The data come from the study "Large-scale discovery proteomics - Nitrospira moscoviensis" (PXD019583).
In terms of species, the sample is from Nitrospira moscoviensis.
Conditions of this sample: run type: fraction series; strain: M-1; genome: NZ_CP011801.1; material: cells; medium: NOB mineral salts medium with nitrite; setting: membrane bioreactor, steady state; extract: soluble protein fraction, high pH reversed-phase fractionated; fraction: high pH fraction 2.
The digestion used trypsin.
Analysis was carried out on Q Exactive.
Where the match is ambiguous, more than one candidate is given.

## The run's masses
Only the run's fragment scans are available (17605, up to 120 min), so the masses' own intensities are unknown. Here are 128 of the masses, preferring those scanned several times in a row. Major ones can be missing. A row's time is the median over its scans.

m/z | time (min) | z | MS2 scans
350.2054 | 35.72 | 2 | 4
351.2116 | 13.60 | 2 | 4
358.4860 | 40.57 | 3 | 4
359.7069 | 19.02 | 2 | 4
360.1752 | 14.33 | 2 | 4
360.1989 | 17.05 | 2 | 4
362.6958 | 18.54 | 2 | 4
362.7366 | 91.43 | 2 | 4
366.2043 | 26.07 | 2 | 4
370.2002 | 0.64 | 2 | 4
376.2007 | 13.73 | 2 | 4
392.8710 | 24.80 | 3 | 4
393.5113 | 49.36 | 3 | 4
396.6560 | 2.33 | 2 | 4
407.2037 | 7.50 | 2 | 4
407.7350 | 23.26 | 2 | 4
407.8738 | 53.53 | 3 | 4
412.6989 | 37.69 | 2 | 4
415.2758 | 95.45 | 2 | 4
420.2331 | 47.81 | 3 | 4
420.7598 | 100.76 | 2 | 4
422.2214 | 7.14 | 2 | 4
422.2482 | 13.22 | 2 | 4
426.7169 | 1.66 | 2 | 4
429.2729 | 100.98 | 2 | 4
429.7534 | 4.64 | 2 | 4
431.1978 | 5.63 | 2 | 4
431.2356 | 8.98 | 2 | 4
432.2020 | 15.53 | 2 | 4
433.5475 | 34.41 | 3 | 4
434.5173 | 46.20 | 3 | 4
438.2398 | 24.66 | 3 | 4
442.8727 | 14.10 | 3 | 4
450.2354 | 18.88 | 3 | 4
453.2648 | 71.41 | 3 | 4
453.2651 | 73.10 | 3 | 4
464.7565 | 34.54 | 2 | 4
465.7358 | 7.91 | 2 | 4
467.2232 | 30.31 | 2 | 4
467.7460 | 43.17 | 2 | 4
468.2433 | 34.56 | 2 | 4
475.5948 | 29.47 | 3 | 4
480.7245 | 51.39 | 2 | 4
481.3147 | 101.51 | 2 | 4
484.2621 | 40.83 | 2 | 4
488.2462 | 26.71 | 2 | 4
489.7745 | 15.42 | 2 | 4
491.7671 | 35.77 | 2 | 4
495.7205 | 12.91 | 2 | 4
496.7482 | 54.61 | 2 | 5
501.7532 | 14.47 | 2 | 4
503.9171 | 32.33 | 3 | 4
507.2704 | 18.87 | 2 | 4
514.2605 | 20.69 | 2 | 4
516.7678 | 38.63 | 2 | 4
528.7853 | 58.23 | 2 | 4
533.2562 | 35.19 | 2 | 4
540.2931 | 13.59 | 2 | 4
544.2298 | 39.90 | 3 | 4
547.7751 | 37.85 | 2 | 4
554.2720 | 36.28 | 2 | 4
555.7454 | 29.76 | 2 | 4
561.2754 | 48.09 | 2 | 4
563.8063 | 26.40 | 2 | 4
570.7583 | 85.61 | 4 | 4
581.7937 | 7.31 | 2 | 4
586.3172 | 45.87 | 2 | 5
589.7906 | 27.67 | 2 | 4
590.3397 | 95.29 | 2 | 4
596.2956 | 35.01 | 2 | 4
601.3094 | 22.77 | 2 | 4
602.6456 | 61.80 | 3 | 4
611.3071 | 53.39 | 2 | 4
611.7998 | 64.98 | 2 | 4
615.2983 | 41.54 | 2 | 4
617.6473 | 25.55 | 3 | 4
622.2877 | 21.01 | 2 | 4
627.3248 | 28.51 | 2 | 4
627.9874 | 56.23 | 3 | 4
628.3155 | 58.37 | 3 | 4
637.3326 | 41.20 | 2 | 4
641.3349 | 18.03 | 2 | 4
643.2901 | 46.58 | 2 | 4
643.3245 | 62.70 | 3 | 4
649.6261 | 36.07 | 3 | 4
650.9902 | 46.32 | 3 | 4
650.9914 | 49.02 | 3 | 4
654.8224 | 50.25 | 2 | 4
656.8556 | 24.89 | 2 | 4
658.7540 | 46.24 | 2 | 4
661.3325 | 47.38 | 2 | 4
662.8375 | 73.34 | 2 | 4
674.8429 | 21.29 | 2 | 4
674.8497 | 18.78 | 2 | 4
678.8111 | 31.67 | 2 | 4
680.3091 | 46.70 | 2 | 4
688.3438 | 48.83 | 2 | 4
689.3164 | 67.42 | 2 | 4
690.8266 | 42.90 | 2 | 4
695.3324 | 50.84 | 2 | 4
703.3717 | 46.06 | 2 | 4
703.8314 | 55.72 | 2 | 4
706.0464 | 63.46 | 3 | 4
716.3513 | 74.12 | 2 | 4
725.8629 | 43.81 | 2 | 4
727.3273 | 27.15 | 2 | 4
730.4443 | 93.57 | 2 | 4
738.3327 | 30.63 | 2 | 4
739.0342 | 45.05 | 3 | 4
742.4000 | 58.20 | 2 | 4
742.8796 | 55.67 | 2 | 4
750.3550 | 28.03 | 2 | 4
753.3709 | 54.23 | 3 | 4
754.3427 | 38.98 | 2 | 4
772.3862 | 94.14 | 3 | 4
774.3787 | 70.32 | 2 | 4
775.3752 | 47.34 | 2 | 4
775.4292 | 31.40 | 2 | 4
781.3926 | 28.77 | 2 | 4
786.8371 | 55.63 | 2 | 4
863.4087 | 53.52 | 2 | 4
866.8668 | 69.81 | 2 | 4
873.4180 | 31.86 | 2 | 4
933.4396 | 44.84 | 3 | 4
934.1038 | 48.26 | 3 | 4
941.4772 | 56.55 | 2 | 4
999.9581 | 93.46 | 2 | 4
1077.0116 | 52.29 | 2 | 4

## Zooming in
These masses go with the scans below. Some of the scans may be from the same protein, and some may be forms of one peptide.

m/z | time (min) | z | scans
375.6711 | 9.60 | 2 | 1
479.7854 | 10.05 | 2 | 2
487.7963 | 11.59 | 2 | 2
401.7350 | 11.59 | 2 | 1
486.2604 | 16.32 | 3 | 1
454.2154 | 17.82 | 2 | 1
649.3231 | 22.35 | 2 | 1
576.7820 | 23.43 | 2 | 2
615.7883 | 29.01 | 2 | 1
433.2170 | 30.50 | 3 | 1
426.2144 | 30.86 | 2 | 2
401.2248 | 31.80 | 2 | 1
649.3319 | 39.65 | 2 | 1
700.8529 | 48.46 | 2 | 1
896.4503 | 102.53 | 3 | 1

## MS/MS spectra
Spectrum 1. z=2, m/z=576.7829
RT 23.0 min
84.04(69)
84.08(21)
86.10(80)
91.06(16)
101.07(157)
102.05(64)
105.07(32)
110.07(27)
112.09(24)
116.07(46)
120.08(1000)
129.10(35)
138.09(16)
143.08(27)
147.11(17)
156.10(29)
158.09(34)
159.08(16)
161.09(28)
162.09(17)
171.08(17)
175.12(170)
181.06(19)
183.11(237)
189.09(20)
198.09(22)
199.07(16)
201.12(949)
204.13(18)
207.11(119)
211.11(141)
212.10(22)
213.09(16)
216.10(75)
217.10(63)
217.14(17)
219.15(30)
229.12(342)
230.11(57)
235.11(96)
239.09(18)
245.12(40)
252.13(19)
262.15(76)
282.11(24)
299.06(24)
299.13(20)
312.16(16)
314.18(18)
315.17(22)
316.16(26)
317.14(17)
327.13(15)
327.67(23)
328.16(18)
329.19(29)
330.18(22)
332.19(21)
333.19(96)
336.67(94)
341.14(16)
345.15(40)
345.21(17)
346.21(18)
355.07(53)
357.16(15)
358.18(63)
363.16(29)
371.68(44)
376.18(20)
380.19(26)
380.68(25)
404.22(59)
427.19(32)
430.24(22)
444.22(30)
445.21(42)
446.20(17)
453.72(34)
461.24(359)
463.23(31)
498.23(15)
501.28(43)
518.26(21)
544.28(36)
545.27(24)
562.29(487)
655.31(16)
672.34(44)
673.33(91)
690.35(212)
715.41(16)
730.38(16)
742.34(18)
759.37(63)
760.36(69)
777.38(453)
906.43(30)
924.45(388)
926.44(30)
Call: EVFSQTGAASR - 99%
From: Putative 3-hydroxyisobutyrate dehydrogenase (NITMOv2_2331, A0A0K2GCR0)
Peak assignments:
84.04: imm(E-H2O)
101.07: imm(Q)
102.05: a1
112.09: imm(R-NH3)
120.08: imm(F)
143.08: internal AA
158.09: y1-NH3
159.08: internal TG
175.12: y1
198.09: internal SQ-H2O
201.12: a2
207.11: internal FS-CO
211.11: b2-H2O
212.10: internal QT-H2O
216.10: internal SQ
217.10: internal FS-H2O
229.12: b2
230.11: internal QT
235.11: internal FS
245.12: y2-NH3
262.15: y2
299.13: internal SQT-H2O
316.16: y3-NH3
317.14: internal SQT
333.19: y3
336.67: y7-H2O++
345.15: internal FSQ-H2O
358.18: b3-H2O
363.16: internal FSQ
376.18: b3
380.19: y8-H2O++
380.68: y8-NH3++
404.22: y4
444.22: y5-NH3
445.21: b4-H2O
453.72: y9-H2O++
461.24: y5
544.28: y6-H2O
545.27: y6-NH3
562.29: y6
672.34: y7-H2O
673.33: y7-NH3
690.35: y7
759.37: y8-H2O
760.36: y8-NH3
777.38: y8
924.45: y9

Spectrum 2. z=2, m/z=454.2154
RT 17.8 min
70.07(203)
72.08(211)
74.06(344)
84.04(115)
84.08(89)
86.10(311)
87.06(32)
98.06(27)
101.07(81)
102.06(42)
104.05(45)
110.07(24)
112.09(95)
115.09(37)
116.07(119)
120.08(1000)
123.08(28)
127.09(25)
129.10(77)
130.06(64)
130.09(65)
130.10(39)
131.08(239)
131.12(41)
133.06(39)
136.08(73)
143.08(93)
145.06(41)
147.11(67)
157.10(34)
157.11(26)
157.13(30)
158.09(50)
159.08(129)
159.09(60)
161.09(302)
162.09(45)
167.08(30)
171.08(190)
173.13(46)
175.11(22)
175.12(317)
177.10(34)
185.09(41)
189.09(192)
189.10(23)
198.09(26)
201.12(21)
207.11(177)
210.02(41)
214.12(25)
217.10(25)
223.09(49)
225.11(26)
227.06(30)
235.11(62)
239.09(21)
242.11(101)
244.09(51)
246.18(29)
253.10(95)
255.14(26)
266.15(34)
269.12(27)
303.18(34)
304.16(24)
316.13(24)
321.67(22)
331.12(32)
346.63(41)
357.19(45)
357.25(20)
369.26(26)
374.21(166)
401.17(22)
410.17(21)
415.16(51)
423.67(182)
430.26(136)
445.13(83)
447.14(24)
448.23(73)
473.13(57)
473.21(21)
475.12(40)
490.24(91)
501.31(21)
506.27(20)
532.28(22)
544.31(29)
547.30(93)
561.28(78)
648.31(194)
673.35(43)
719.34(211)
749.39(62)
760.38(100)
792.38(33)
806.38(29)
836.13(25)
Call: TSASAWER - 99%
From: Transcription-repair-coupling factor (mfd, A0A0K2GJ73)
Peak assignments:
74.06: a1
84.04: imm(E-H2O)
102.06: imm(E)
112.09: imm(R-NH3)
157.11: y1-H2O
158.09: y1-NH3
159.09: imm(W)
161.09: a2
171.08: b2-H2O
175.12: y1
189.09: b2
242.11: b3-H2O
304.16: y2
473.21: y3-NH3
490.24: y3
561.28: y4
648.31: y5
719.34: y6
806.38: y7
Likely co-fragmented peptide: FSENPSVK/2 at m/z 454.23, with y1 147.11, b2 235.11, y2 246.18, y4 430.26, y5 544.31, y6 673.35, y7 760.38

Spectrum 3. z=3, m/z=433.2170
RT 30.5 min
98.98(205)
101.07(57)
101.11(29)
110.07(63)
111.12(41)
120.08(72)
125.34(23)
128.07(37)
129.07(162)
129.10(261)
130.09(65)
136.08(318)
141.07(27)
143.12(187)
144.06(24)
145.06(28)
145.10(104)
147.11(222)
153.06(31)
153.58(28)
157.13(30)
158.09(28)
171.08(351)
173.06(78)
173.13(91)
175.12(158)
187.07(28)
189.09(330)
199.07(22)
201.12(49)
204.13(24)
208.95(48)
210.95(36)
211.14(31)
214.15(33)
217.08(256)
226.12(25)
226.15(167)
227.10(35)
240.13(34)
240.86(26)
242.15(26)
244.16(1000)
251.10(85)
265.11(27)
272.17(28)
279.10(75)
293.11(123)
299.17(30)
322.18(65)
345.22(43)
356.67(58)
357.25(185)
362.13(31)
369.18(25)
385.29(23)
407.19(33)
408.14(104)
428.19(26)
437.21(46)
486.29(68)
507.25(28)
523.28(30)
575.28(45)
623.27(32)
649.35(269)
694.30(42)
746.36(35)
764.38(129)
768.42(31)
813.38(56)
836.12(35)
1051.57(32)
Call: NGLTVTHDDVAR - 90%
From: Haemolysin-type calcium binding-related domain-containing protein (NITMOv2_1155, A0A0K2G9D8)
Peak assignments:
110.07: imm(H)
158.09: y1-NH3
175.12: y1
345.22: y3
356.67: y6++
369.18: b4-NH3
407.19: y7++
507.25: y9++
575.28: y5
813.38: y7
Likely co-fragmented peptide: TDYELPK/2 at m/z 433.22, with y1 147.11, b2 217.08, y2 244.16, y3 357.25, y4 486.29, y5 649.35, y6 764.38

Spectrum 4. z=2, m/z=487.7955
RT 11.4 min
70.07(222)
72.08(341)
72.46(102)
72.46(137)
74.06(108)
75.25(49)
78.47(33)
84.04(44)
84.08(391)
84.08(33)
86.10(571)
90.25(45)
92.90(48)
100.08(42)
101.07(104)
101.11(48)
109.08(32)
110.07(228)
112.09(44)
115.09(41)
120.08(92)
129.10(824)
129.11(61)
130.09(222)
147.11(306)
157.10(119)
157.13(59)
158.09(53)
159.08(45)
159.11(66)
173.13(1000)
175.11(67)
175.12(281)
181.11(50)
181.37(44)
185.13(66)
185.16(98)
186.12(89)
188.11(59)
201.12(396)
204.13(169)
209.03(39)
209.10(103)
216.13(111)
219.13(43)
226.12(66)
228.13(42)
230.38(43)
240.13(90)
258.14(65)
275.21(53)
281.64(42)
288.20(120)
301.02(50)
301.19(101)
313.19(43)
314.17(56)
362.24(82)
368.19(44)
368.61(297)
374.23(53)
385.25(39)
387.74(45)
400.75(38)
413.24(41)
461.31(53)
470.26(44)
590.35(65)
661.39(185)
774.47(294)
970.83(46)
Call: TVIAEVSKK - 99%
From: Large ribosomal subunit protein uL29 (rpmC, A0A0K2GAK8)
Peak assignments:
72.08: imm(V)
74.06: a1
84.04: imm(E-H2O)
84.08: imm(K-NH3)
86.10: imm(L/I)
101.11: imm(K)
129.10: y1-H2O
130.09: y1-NH3
147.11: y1
157.13: internal IA-CO
173.13: a2
185.13: internal IA
201.12: b2
216.13: internal SK
275.21: y2
314.17: internal IAE
362.24: y3
385.25: b4
387.74: y7++
413.24: internal VIAE
461.31: y4
590.35: y5
661.39: y6
774.47: y7

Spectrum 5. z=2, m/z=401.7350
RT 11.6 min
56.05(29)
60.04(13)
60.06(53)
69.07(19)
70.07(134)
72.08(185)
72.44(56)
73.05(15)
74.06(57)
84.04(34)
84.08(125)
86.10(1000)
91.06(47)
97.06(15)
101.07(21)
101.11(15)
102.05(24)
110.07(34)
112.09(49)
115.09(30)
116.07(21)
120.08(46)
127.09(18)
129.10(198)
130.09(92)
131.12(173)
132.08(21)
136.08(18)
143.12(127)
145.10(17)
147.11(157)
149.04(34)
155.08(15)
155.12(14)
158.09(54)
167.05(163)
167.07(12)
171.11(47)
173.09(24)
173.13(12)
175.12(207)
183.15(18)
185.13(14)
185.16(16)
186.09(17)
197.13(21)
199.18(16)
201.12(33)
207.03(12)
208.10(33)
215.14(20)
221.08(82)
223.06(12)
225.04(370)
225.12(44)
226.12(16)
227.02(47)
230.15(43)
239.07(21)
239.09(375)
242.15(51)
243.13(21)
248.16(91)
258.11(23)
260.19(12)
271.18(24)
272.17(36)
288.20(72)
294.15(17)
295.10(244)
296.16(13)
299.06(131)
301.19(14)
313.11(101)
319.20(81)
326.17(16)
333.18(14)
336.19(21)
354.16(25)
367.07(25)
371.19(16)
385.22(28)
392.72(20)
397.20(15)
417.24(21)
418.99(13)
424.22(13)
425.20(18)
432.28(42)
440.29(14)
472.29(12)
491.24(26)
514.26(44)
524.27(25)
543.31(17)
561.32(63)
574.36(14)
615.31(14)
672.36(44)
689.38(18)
Call: LQEIATK - 99%
From: DUF5069 domain-containing protein (NITMOv2_3723, A0A0K2GGM7)
Peak assignments:
74.06: imm(T)
84.04: imm(E-H2O)
84.08: imm(K-NH3)
86.10: imm(L/I)
101.07: imm(Q)
101.11: imm(K)
102.05: imm(E)
129.10: y1-H2O
130.09: y1-NH3
147.11: y1
225.12: b2-NH3
230.15: y2-H2O
242.15: b2
248.16: y2
301.19: y3-H2O
319.20: y3
336.19: y6-H2O++
354.16: b3-NH3
371.19: b3
432.28: y4
543.31: y5-H2O
561.32: y5
672.36: y6-NH3
689.38: y6

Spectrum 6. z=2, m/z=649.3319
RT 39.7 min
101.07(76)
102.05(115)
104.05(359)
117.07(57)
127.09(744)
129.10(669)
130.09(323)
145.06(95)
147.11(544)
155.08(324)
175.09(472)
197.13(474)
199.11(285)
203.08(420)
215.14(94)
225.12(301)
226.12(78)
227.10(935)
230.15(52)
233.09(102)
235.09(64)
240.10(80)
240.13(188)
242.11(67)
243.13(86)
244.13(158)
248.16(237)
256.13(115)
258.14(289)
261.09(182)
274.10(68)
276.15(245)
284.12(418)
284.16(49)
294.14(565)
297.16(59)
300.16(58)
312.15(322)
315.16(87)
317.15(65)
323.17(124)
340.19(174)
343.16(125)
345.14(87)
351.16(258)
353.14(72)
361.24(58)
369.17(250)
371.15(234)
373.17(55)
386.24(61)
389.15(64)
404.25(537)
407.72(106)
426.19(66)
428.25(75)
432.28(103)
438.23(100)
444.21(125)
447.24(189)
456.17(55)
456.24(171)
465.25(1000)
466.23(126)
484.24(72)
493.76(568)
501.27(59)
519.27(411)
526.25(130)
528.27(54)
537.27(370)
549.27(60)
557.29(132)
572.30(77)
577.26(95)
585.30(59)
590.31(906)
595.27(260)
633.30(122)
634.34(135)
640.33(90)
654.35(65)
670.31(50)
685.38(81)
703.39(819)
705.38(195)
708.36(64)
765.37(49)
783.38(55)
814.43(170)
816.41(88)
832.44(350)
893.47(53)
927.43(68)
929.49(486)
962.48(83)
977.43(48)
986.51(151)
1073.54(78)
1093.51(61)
Call: (pyro)-QLSGPELADKEK - 99%
From: Large ribosomal subunit protein uL29 (rpmC, A0A0K2GAK8)
Peak assignments:
101.07: imm(Q)
102.05: imm(E)
117.07: internal SG-CO
127.09: internal GP-CO
129.10: y1-H2O
130.09: y1-NH3
145.06: internal SG
147.11: y1
155.08: internal GP
197.13: a2
199.11: internal PE-CO
215.14: internal EL-CO
225.12: b2
227.10: internal PE
242.11: internal SGP
243.13: internal EL
244.13: internal DK
258.14: y2-H2O
276.15: y2
284.12: internal GPE
284.16: a3
294.14: b3-H2O
300.16: internal LAD
312.15: b3
315.16: internal ADK
340.19: internal PEL
351.16: b4-H2O
369.17: b4
371.15: internal SGPE
373.17: internal DKE
386.24: y3-H2O
404.25: y3
407.72: y7-H2O++
428.25: internal LADK
444.21: internal ADKE
456.24: y8-H2O++
465.25: y8++
493.76: y9++
501.27: y4-H2O
519.27: y4
526.25: internal PELAD
528.27: y10-H2O++
537.27: y10++
572.30: y5-H2O
577.26: b6-H2O
590.31: y5
595.27: b6
640.33: precursor-H2O++
654.35: internal PELADK
685.38: y6-H2O
703.39: y6
708.36: b7
814.43: y7-H2O
832.44: y7
929.49: y8
986.51: y9
1073.54: y10
Likely co-fragmented peptide: AMMEQASDAITK/2 at m/z 648.30, with b2 203.08, y2 248.16, y3 361.24, y4 432.28, y6 634.34, y7 705.38, y9 962.48, y10 1093.51

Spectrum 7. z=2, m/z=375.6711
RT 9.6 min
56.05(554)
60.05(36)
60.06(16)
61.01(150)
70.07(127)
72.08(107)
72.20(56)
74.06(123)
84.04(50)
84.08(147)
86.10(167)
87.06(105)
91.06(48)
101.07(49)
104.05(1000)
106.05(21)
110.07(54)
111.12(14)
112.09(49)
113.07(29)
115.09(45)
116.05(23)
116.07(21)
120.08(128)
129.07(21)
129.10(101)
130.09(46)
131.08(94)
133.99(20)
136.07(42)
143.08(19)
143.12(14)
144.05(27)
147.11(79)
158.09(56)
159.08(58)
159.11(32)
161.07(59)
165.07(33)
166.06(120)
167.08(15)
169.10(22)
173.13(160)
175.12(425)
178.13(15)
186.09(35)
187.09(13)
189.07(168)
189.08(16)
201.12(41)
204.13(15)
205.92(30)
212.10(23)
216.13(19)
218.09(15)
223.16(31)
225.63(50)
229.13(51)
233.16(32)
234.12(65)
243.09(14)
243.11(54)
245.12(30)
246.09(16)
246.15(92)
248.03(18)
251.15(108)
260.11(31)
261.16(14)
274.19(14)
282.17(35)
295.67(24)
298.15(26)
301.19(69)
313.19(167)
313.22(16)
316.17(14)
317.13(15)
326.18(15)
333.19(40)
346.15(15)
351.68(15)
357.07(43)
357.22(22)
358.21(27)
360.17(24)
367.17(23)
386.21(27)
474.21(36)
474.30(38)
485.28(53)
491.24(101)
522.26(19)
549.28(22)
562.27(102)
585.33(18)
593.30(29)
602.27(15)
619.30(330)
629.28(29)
Call: MGANMAR - 95%
From: Putative 3-hydroxyisobutyrate dehydrogenase (NITMOv2_2331, A0A0K2GCR0)
Peak assignments:
87.06: imm(N)
104.05: imm(M)
112.09: imm(R-NH3)
158.09: y1-NH3
161.07: a2
175.12: y1
189.07: b2
229.13: y2-NH3
243.11: internal GAN
246.15: y2
260.11: b3
317.13: internal ANM
360.17: y3-NH3
474.21: y4-NH3
491.24: y4
562.27: y5
602.27: y6-NH3
619.30: y6

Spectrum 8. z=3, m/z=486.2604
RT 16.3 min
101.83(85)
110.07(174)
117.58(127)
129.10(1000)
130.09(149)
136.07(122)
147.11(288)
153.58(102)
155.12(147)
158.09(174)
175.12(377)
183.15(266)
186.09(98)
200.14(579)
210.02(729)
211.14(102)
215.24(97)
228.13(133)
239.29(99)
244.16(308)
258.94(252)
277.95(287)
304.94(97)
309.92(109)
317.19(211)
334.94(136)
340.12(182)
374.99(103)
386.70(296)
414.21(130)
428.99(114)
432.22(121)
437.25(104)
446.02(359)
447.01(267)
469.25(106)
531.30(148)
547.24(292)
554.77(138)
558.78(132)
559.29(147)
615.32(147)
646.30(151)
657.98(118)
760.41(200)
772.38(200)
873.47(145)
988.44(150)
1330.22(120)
Call: NLLKSEPKDDAAR - 99%
From: DUF5069 domain-containing protein (NITMOv2_3723, A0A0K2GGM7)
Peak assignments:
158.09: y1-NH3
175.12: y1
200.14: a2
228.13: b2
317.19: y3
386.70: y7++
414.21: y4-H2O
432.22: y4
547.24: y5
558.78: y10++
615.32: y11++
772.38: y7
988.44: y9

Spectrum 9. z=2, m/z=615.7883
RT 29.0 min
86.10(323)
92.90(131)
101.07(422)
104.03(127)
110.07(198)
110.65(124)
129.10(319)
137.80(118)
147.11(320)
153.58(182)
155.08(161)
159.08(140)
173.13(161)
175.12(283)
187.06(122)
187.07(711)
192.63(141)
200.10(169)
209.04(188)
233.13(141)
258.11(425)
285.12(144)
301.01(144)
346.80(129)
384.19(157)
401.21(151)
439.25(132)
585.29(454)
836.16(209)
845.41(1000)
Call: DAAQPYPSPER - 99%
From: Transcription-repair-coupling factor (mfd, A0A0K2GJ73)
Peak assignments:
101.07: imm(Q)
159.08: a2
175.12: y1
187.07: b2
200.10: internal AQ
258.11: b3
384.19: y3-NH3
401.21: y3
585.29: y5
845.41: y7

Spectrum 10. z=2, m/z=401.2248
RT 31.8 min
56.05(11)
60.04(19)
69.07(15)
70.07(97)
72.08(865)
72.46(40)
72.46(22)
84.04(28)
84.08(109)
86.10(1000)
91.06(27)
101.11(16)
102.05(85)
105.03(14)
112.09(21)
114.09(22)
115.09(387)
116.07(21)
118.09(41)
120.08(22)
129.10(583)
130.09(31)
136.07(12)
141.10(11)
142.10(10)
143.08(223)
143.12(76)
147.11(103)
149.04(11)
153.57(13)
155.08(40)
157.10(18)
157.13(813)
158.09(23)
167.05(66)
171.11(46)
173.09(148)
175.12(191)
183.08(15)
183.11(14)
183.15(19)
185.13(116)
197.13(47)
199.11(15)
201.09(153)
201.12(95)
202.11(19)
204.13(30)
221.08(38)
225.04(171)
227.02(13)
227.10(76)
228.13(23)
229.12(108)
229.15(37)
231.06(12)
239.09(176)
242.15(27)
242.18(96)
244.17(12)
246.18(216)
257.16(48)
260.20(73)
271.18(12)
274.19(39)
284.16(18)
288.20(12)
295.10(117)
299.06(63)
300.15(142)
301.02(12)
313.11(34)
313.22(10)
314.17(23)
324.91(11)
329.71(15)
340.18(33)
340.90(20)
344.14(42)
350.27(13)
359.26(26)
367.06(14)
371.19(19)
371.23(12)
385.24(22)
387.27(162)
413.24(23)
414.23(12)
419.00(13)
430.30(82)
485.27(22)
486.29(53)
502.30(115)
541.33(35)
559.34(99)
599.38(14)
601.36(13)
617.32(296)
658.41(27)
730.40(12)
Call: AIDDIVR - 99%
From: Transcription-repair-coupling factor (mfd, A0A0K2GJ73)
Peak assignments:
72.08: imm(V)
86.10: imm(L/I)
112.09: imm(R-NH3)
157.13: a2
158.09: y1-NH3
175.12: y1
185.13: b2
201.12: internal ID-CO
229.12: internal ID
231.06: internal DD
257.16: y2-NH3
274.19: y2
300.15: b3
344.14: internal IDD
387.27: y3
485.27: y4-NH3
502.30: y4
617.32: y5
Likely co-fragmented peptide: AAVEALKV/2 at m/z 400.75, with y1 118.09, b2 143.08, b3 242.15, y2 246.18, y3 359.26, b4 371.19, y4 430.30, y5 559.34, y6 658.41

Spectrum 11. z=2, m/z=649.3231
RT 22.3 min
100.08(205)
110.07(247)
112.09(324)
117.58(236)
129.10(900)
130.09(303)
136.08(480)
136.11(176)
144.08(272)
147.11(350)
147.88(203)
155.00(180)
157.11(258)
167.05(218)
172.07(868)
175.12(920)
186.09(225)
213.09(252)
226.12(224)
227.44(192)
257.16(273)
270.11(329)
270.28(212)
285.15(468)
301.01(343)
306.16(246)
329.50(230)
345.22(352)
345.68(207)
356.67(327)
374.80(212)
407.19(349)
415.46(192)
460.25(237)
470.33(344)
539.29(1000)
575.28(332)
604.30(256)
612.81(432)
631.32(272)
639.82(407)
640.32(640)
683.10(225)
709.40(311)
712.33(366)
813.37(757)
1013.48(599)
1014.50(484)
Same neutral mass as scan 3, in a different charge state, but 8 min earlier. The peaks in common include that scan's y1, y3, y5, y6++ and y7++.
Call: NGLTVTHDDVAR - 99%
From: Haemolysin-type calcium binding-related domain-containing protein (NITMOv2_1155, A0A0K2G9D8)
Peak assignments:
110.07: imm(H)
112.09: imm(R-NH3)
144.08: a2
157.11: y1-H2O
172.07: b2
175.12: y1
257.16: a3
285.15: b3
345.22: y3
356.67: y6++
407.19: y7++
460.25: y4
575.28: y5
640.32: precursor-H2O++
712.33: y6

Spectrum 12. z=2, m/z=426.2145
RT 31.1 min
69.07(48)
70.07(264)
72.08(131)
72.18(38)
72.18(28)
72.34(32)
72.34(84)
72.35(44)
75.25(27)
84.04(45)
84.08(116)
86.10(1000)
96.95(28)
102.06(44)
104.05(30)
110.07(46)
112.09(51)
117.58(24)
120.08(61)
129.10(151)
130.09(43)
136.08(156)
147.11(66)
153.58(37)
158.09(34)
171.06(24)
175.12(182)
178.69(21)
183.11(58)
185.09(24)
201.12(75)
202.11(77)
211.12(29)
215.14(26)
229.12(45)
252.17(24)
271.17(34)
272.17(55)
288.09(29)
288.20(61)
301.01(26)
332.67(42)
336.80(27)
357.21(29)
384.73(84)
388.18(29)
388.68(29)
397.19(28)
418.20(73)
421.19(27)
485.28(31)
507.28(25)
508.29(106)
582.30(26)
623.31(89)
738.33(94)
Call: IDDGYLR - 98%
From: Transcription-repair-coupling factor (mfd, A0A0K2GJ73)
Peak assignments:
86.10: imm(L/I)
112.09: imm(R-NH3)
136.08: imm(Y)
158.09: y1-NH3
175.12: y1
201.12: a2
229.12: b2
271.17: y2-NH3
288.20: y2
508.29: y4
623.31: y5
738.33: y6

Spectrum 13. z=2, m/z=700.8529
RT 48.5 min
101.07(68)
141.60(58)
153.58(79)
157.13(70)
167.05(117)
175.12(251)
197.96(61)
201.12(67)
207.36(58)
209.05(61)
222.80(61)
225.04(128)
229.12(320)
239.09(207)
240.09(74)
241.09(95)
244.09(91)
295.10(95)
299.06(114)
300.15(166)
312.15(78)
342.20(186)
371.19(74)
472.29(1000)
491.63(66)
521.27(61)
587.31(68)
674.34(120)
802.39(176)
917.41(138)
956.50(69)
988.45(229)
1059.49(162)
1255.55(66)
Call: LDLAADQSDPSLR - 99%
From: Haemolysin-type calcium binding-related domain-containing protein (NITMOv2_1155, A0A0K2G9D8)
Peak assignments:
101.07: imm(Q)
175.12: y1
201.12: a2
229.12: b2
244.09: internal DQ
300.15: internal DLA
342.20: b3
371.19: internal DLAA
472.29: y4
587.31: y5
674.34: y6
802.39: y7
917.41: y8
988.45: y9
1059.49: y10

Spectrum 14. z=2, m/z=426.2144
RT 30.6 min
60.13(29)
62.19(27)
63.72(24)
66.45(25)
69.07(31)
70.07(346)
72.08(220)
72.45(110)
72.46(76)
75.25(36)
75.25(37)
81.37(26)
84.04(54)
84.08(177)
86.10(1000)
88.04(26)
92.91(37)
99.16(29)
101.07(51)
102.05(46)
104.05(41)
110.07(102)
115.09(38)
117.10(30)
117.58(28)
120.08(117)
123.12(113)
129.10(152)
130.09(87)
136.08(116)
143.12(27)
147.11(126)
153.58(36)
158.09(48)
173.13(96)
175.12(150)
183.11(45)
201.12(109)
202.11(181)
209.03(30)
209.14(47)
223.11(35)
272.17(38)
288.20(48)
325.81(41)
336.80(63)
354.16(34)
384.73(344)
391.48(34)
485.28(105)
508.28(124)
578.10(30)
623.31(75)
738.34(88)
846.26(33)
The same precursor as scan 12 and at about the same time. Shared peaks include scan 12's y1, y2, y4, y5 and y6.
Call: IDDGYLR - 98%
From: Transcription-repair-coupling factor (mfd, A0A0K2GJ73)
Peak assignments:
86.10: imm(L/I)
88.04: imm(D)
136.08: imm(Y)
158.09: y1-NH3
175.12: y1
201.12: a2
288.20: y2
508.28: y4
623.31: y5
738.34: y6

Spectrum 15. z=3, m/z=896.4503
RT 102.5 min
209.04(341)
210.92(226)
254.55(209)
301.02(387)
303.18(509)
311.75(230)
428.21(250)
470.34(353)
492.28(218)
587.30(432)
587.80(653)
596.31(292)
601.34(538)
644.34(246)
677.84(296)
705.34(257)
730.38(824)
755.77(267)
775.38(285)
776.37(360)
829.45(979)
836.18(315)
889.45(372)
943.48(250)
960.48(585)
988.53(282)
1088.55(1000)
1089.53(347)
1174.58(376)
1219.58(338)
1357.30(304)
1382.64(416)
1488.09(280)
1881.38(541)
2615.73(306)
Call: QQSGHIAAIGLDLYMQMVEQAVQR picked at isotope +1 - 90%
From: Transcription-repair-coupling factor (mfd, A0A0K2GJ73)
Peak assignments:
303.18: y2
428.21: internal VEQA
587.30: b12-H2O++
587.80: b12-NH3++
596.31: b12++
601.34: y5
644.34: b13-NH3++
705.34: b7-NH3
730.38: y6
775.38: b8-H2O
776.37: b8-NH3
829.45: y7
889.45: b9-NH3
960.48: y8
1088.55: y9
1174.58: b12-NH3
1219.58: y10
1382.64: y11

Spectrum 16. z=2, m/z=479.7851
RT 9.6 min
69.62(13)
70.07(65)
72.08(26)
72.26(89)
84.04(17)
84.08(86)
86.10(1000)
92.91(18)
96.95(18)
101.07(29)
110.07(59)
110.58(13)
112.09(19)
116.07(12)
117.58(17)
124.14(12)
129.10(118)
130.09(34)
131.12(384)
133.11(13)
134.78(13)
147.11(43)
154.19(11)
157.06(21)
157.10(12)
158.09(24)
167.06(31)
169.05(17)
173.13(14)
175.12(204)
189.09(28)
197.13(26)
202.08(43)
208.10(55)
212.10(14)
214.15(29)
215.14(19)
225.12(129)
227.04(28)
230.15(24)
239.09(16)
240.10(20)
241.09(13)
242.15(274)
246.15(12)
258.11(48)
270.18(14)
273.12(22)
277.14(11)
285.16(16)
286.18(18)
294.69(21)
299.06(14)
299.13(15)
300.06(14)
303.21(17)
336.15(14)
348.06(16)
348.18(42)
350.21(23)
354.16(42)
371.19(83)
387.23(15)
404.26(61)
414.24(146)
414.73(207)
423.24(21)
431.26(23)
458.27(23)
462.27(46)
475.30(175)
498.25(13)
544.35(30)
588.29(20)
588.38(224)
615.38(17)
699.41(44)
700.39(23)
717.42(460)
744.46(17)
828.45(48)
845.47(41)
Compared with scan 5, the neutral mass is about 156.10 Da heavier. Shared peaks include that scan's b2 and b3. Moved by the same mass: scan 5's y1 to 303.21 (y2 here), y2 to 404.26 (y3 here), y3 to 475.30 (y4 here), y4 to 588.38 (y5 here), y5 to 717.42 (y6 here).
Call: LQEIATKR - 99%
From: DUF5069 domain-containing protein (NITMOv2_3723, A0A0K2GGM7)
Peak assignments:
84.04: imm(E-H2O)
84.08: imm(K-NH3)
86.10: imm(L/I)
101.07: imm(Q)
112.09: imm(R-NH3)
158.09: y1-NH3
175.12: y1
214.15: a2
225.12: b2-NH3
230.15: internal TK
240.10: internal QE-H2O
242.15: b2
258.11: internal QE
286.18: y2-NH3
294.69: y5++
303.21: y2
350.21: y6-H2O++
354.16: b3-NH3
371.19: b3
387.23: y3-NH3
404.26: y3
414.24: y7-H2O++
414.73: y7-NH3++
423.24: y7++
458.27: y4-NH3
475.30: y4
588.38: y5
699.41: y6-H2O
700.39: y6-NH3
717.42: y6
828.45: y7-NH3

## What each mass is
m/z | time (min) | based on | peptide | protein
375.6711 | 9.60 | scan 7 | MGANMAR | Putative 3-hydroxyisobutyrate dehydrogenase (A0A0K2GCR0)
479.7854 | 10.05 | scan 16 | LQEIATKR | DUF5069 domain-containing protein (A0A0K2GGM7)
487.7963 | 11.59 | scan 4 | TVIAEVSKK | rpmC
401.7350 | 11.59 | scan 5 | LQEIATK | DUF5069 domain-containing protein (A0A0K2GGM7)
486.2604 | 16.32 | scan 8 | NLLKSEPKDDAAR | DUF5069 domain-containing protein (A0A0K2GGM7)
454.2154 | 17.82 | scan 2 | TSASAWER | mfd
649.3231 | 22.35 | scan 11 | NGLTVTHDDVAR | Haemolysin-type calcium binding-related domain-containing protein (A0A0K2G9D8)
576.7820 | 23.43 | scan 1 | EVFSQTGAASR | Putative 3-hydroxyisobutyrate dehydrogenase (A0A0K2GCR0)
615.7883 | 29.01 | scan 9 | DAAQPYPSPER | mfd
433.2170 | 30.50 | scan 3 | NGLTVTHDDVAR | Haemolysin-type calcium binding-related domain-containing protein (A0A0K2G9D8)
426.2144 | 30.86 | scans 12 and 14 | IDDGYLR | mfd
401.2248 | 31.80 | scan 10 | AIDDIVR | mfd
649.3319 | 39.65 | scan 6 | (pyro)-QLSGPELADKEK | rpmC
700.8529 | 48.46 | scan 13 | LDLAADQSDPSLR | Haemolysin-type calcium binding-related domain-containing protein (A0A0K2G9D8)
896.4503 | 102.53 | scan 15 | QQSGHIAAIGLDLYMQMVEQAVQR picked at isotope +1 | mfd

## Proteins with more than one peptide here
- Scans 1 and 7: 2 peptides of Putative 3-hydroxyisobutyrate dehydrogenase (NITMOv2_2331, A0A0K2GCR0). These scans cover residues 14-20 and 209-219 of its 296 residues.
- Scans 2, 9, 10, 12, 14 and 15: 5 peptides of Transcription-repair-coupling factor (mfd, A0A0K2GJ73). These scans cover residues 289-303, 308-318, 611-617 and 965-988 of its 1155 residues.
- Scans 3, 11 and 13: 2 peptides of Haemolysin-type calcium binding-related domain-containing protein (NITMOv2_1155, A0A0K2G9D8). These scans cover residues 1608-1620 and 2790-2801 of its 3578 residues.
- Scans 4 and 6: 2 peptides of Large ribosomal subunit protein uL29 (rpmC, A0A0K2GAK8). These scans cover residues 10-21 and 57-65 of its 72 residues.
- Scans 5, 8 and 16: 3 peptides of DUF5069 domain-containing protein (NITMOv2_3723, A0A0K2GGM7). These scans cover residues 94-106 and 113-120 of its 146 residues.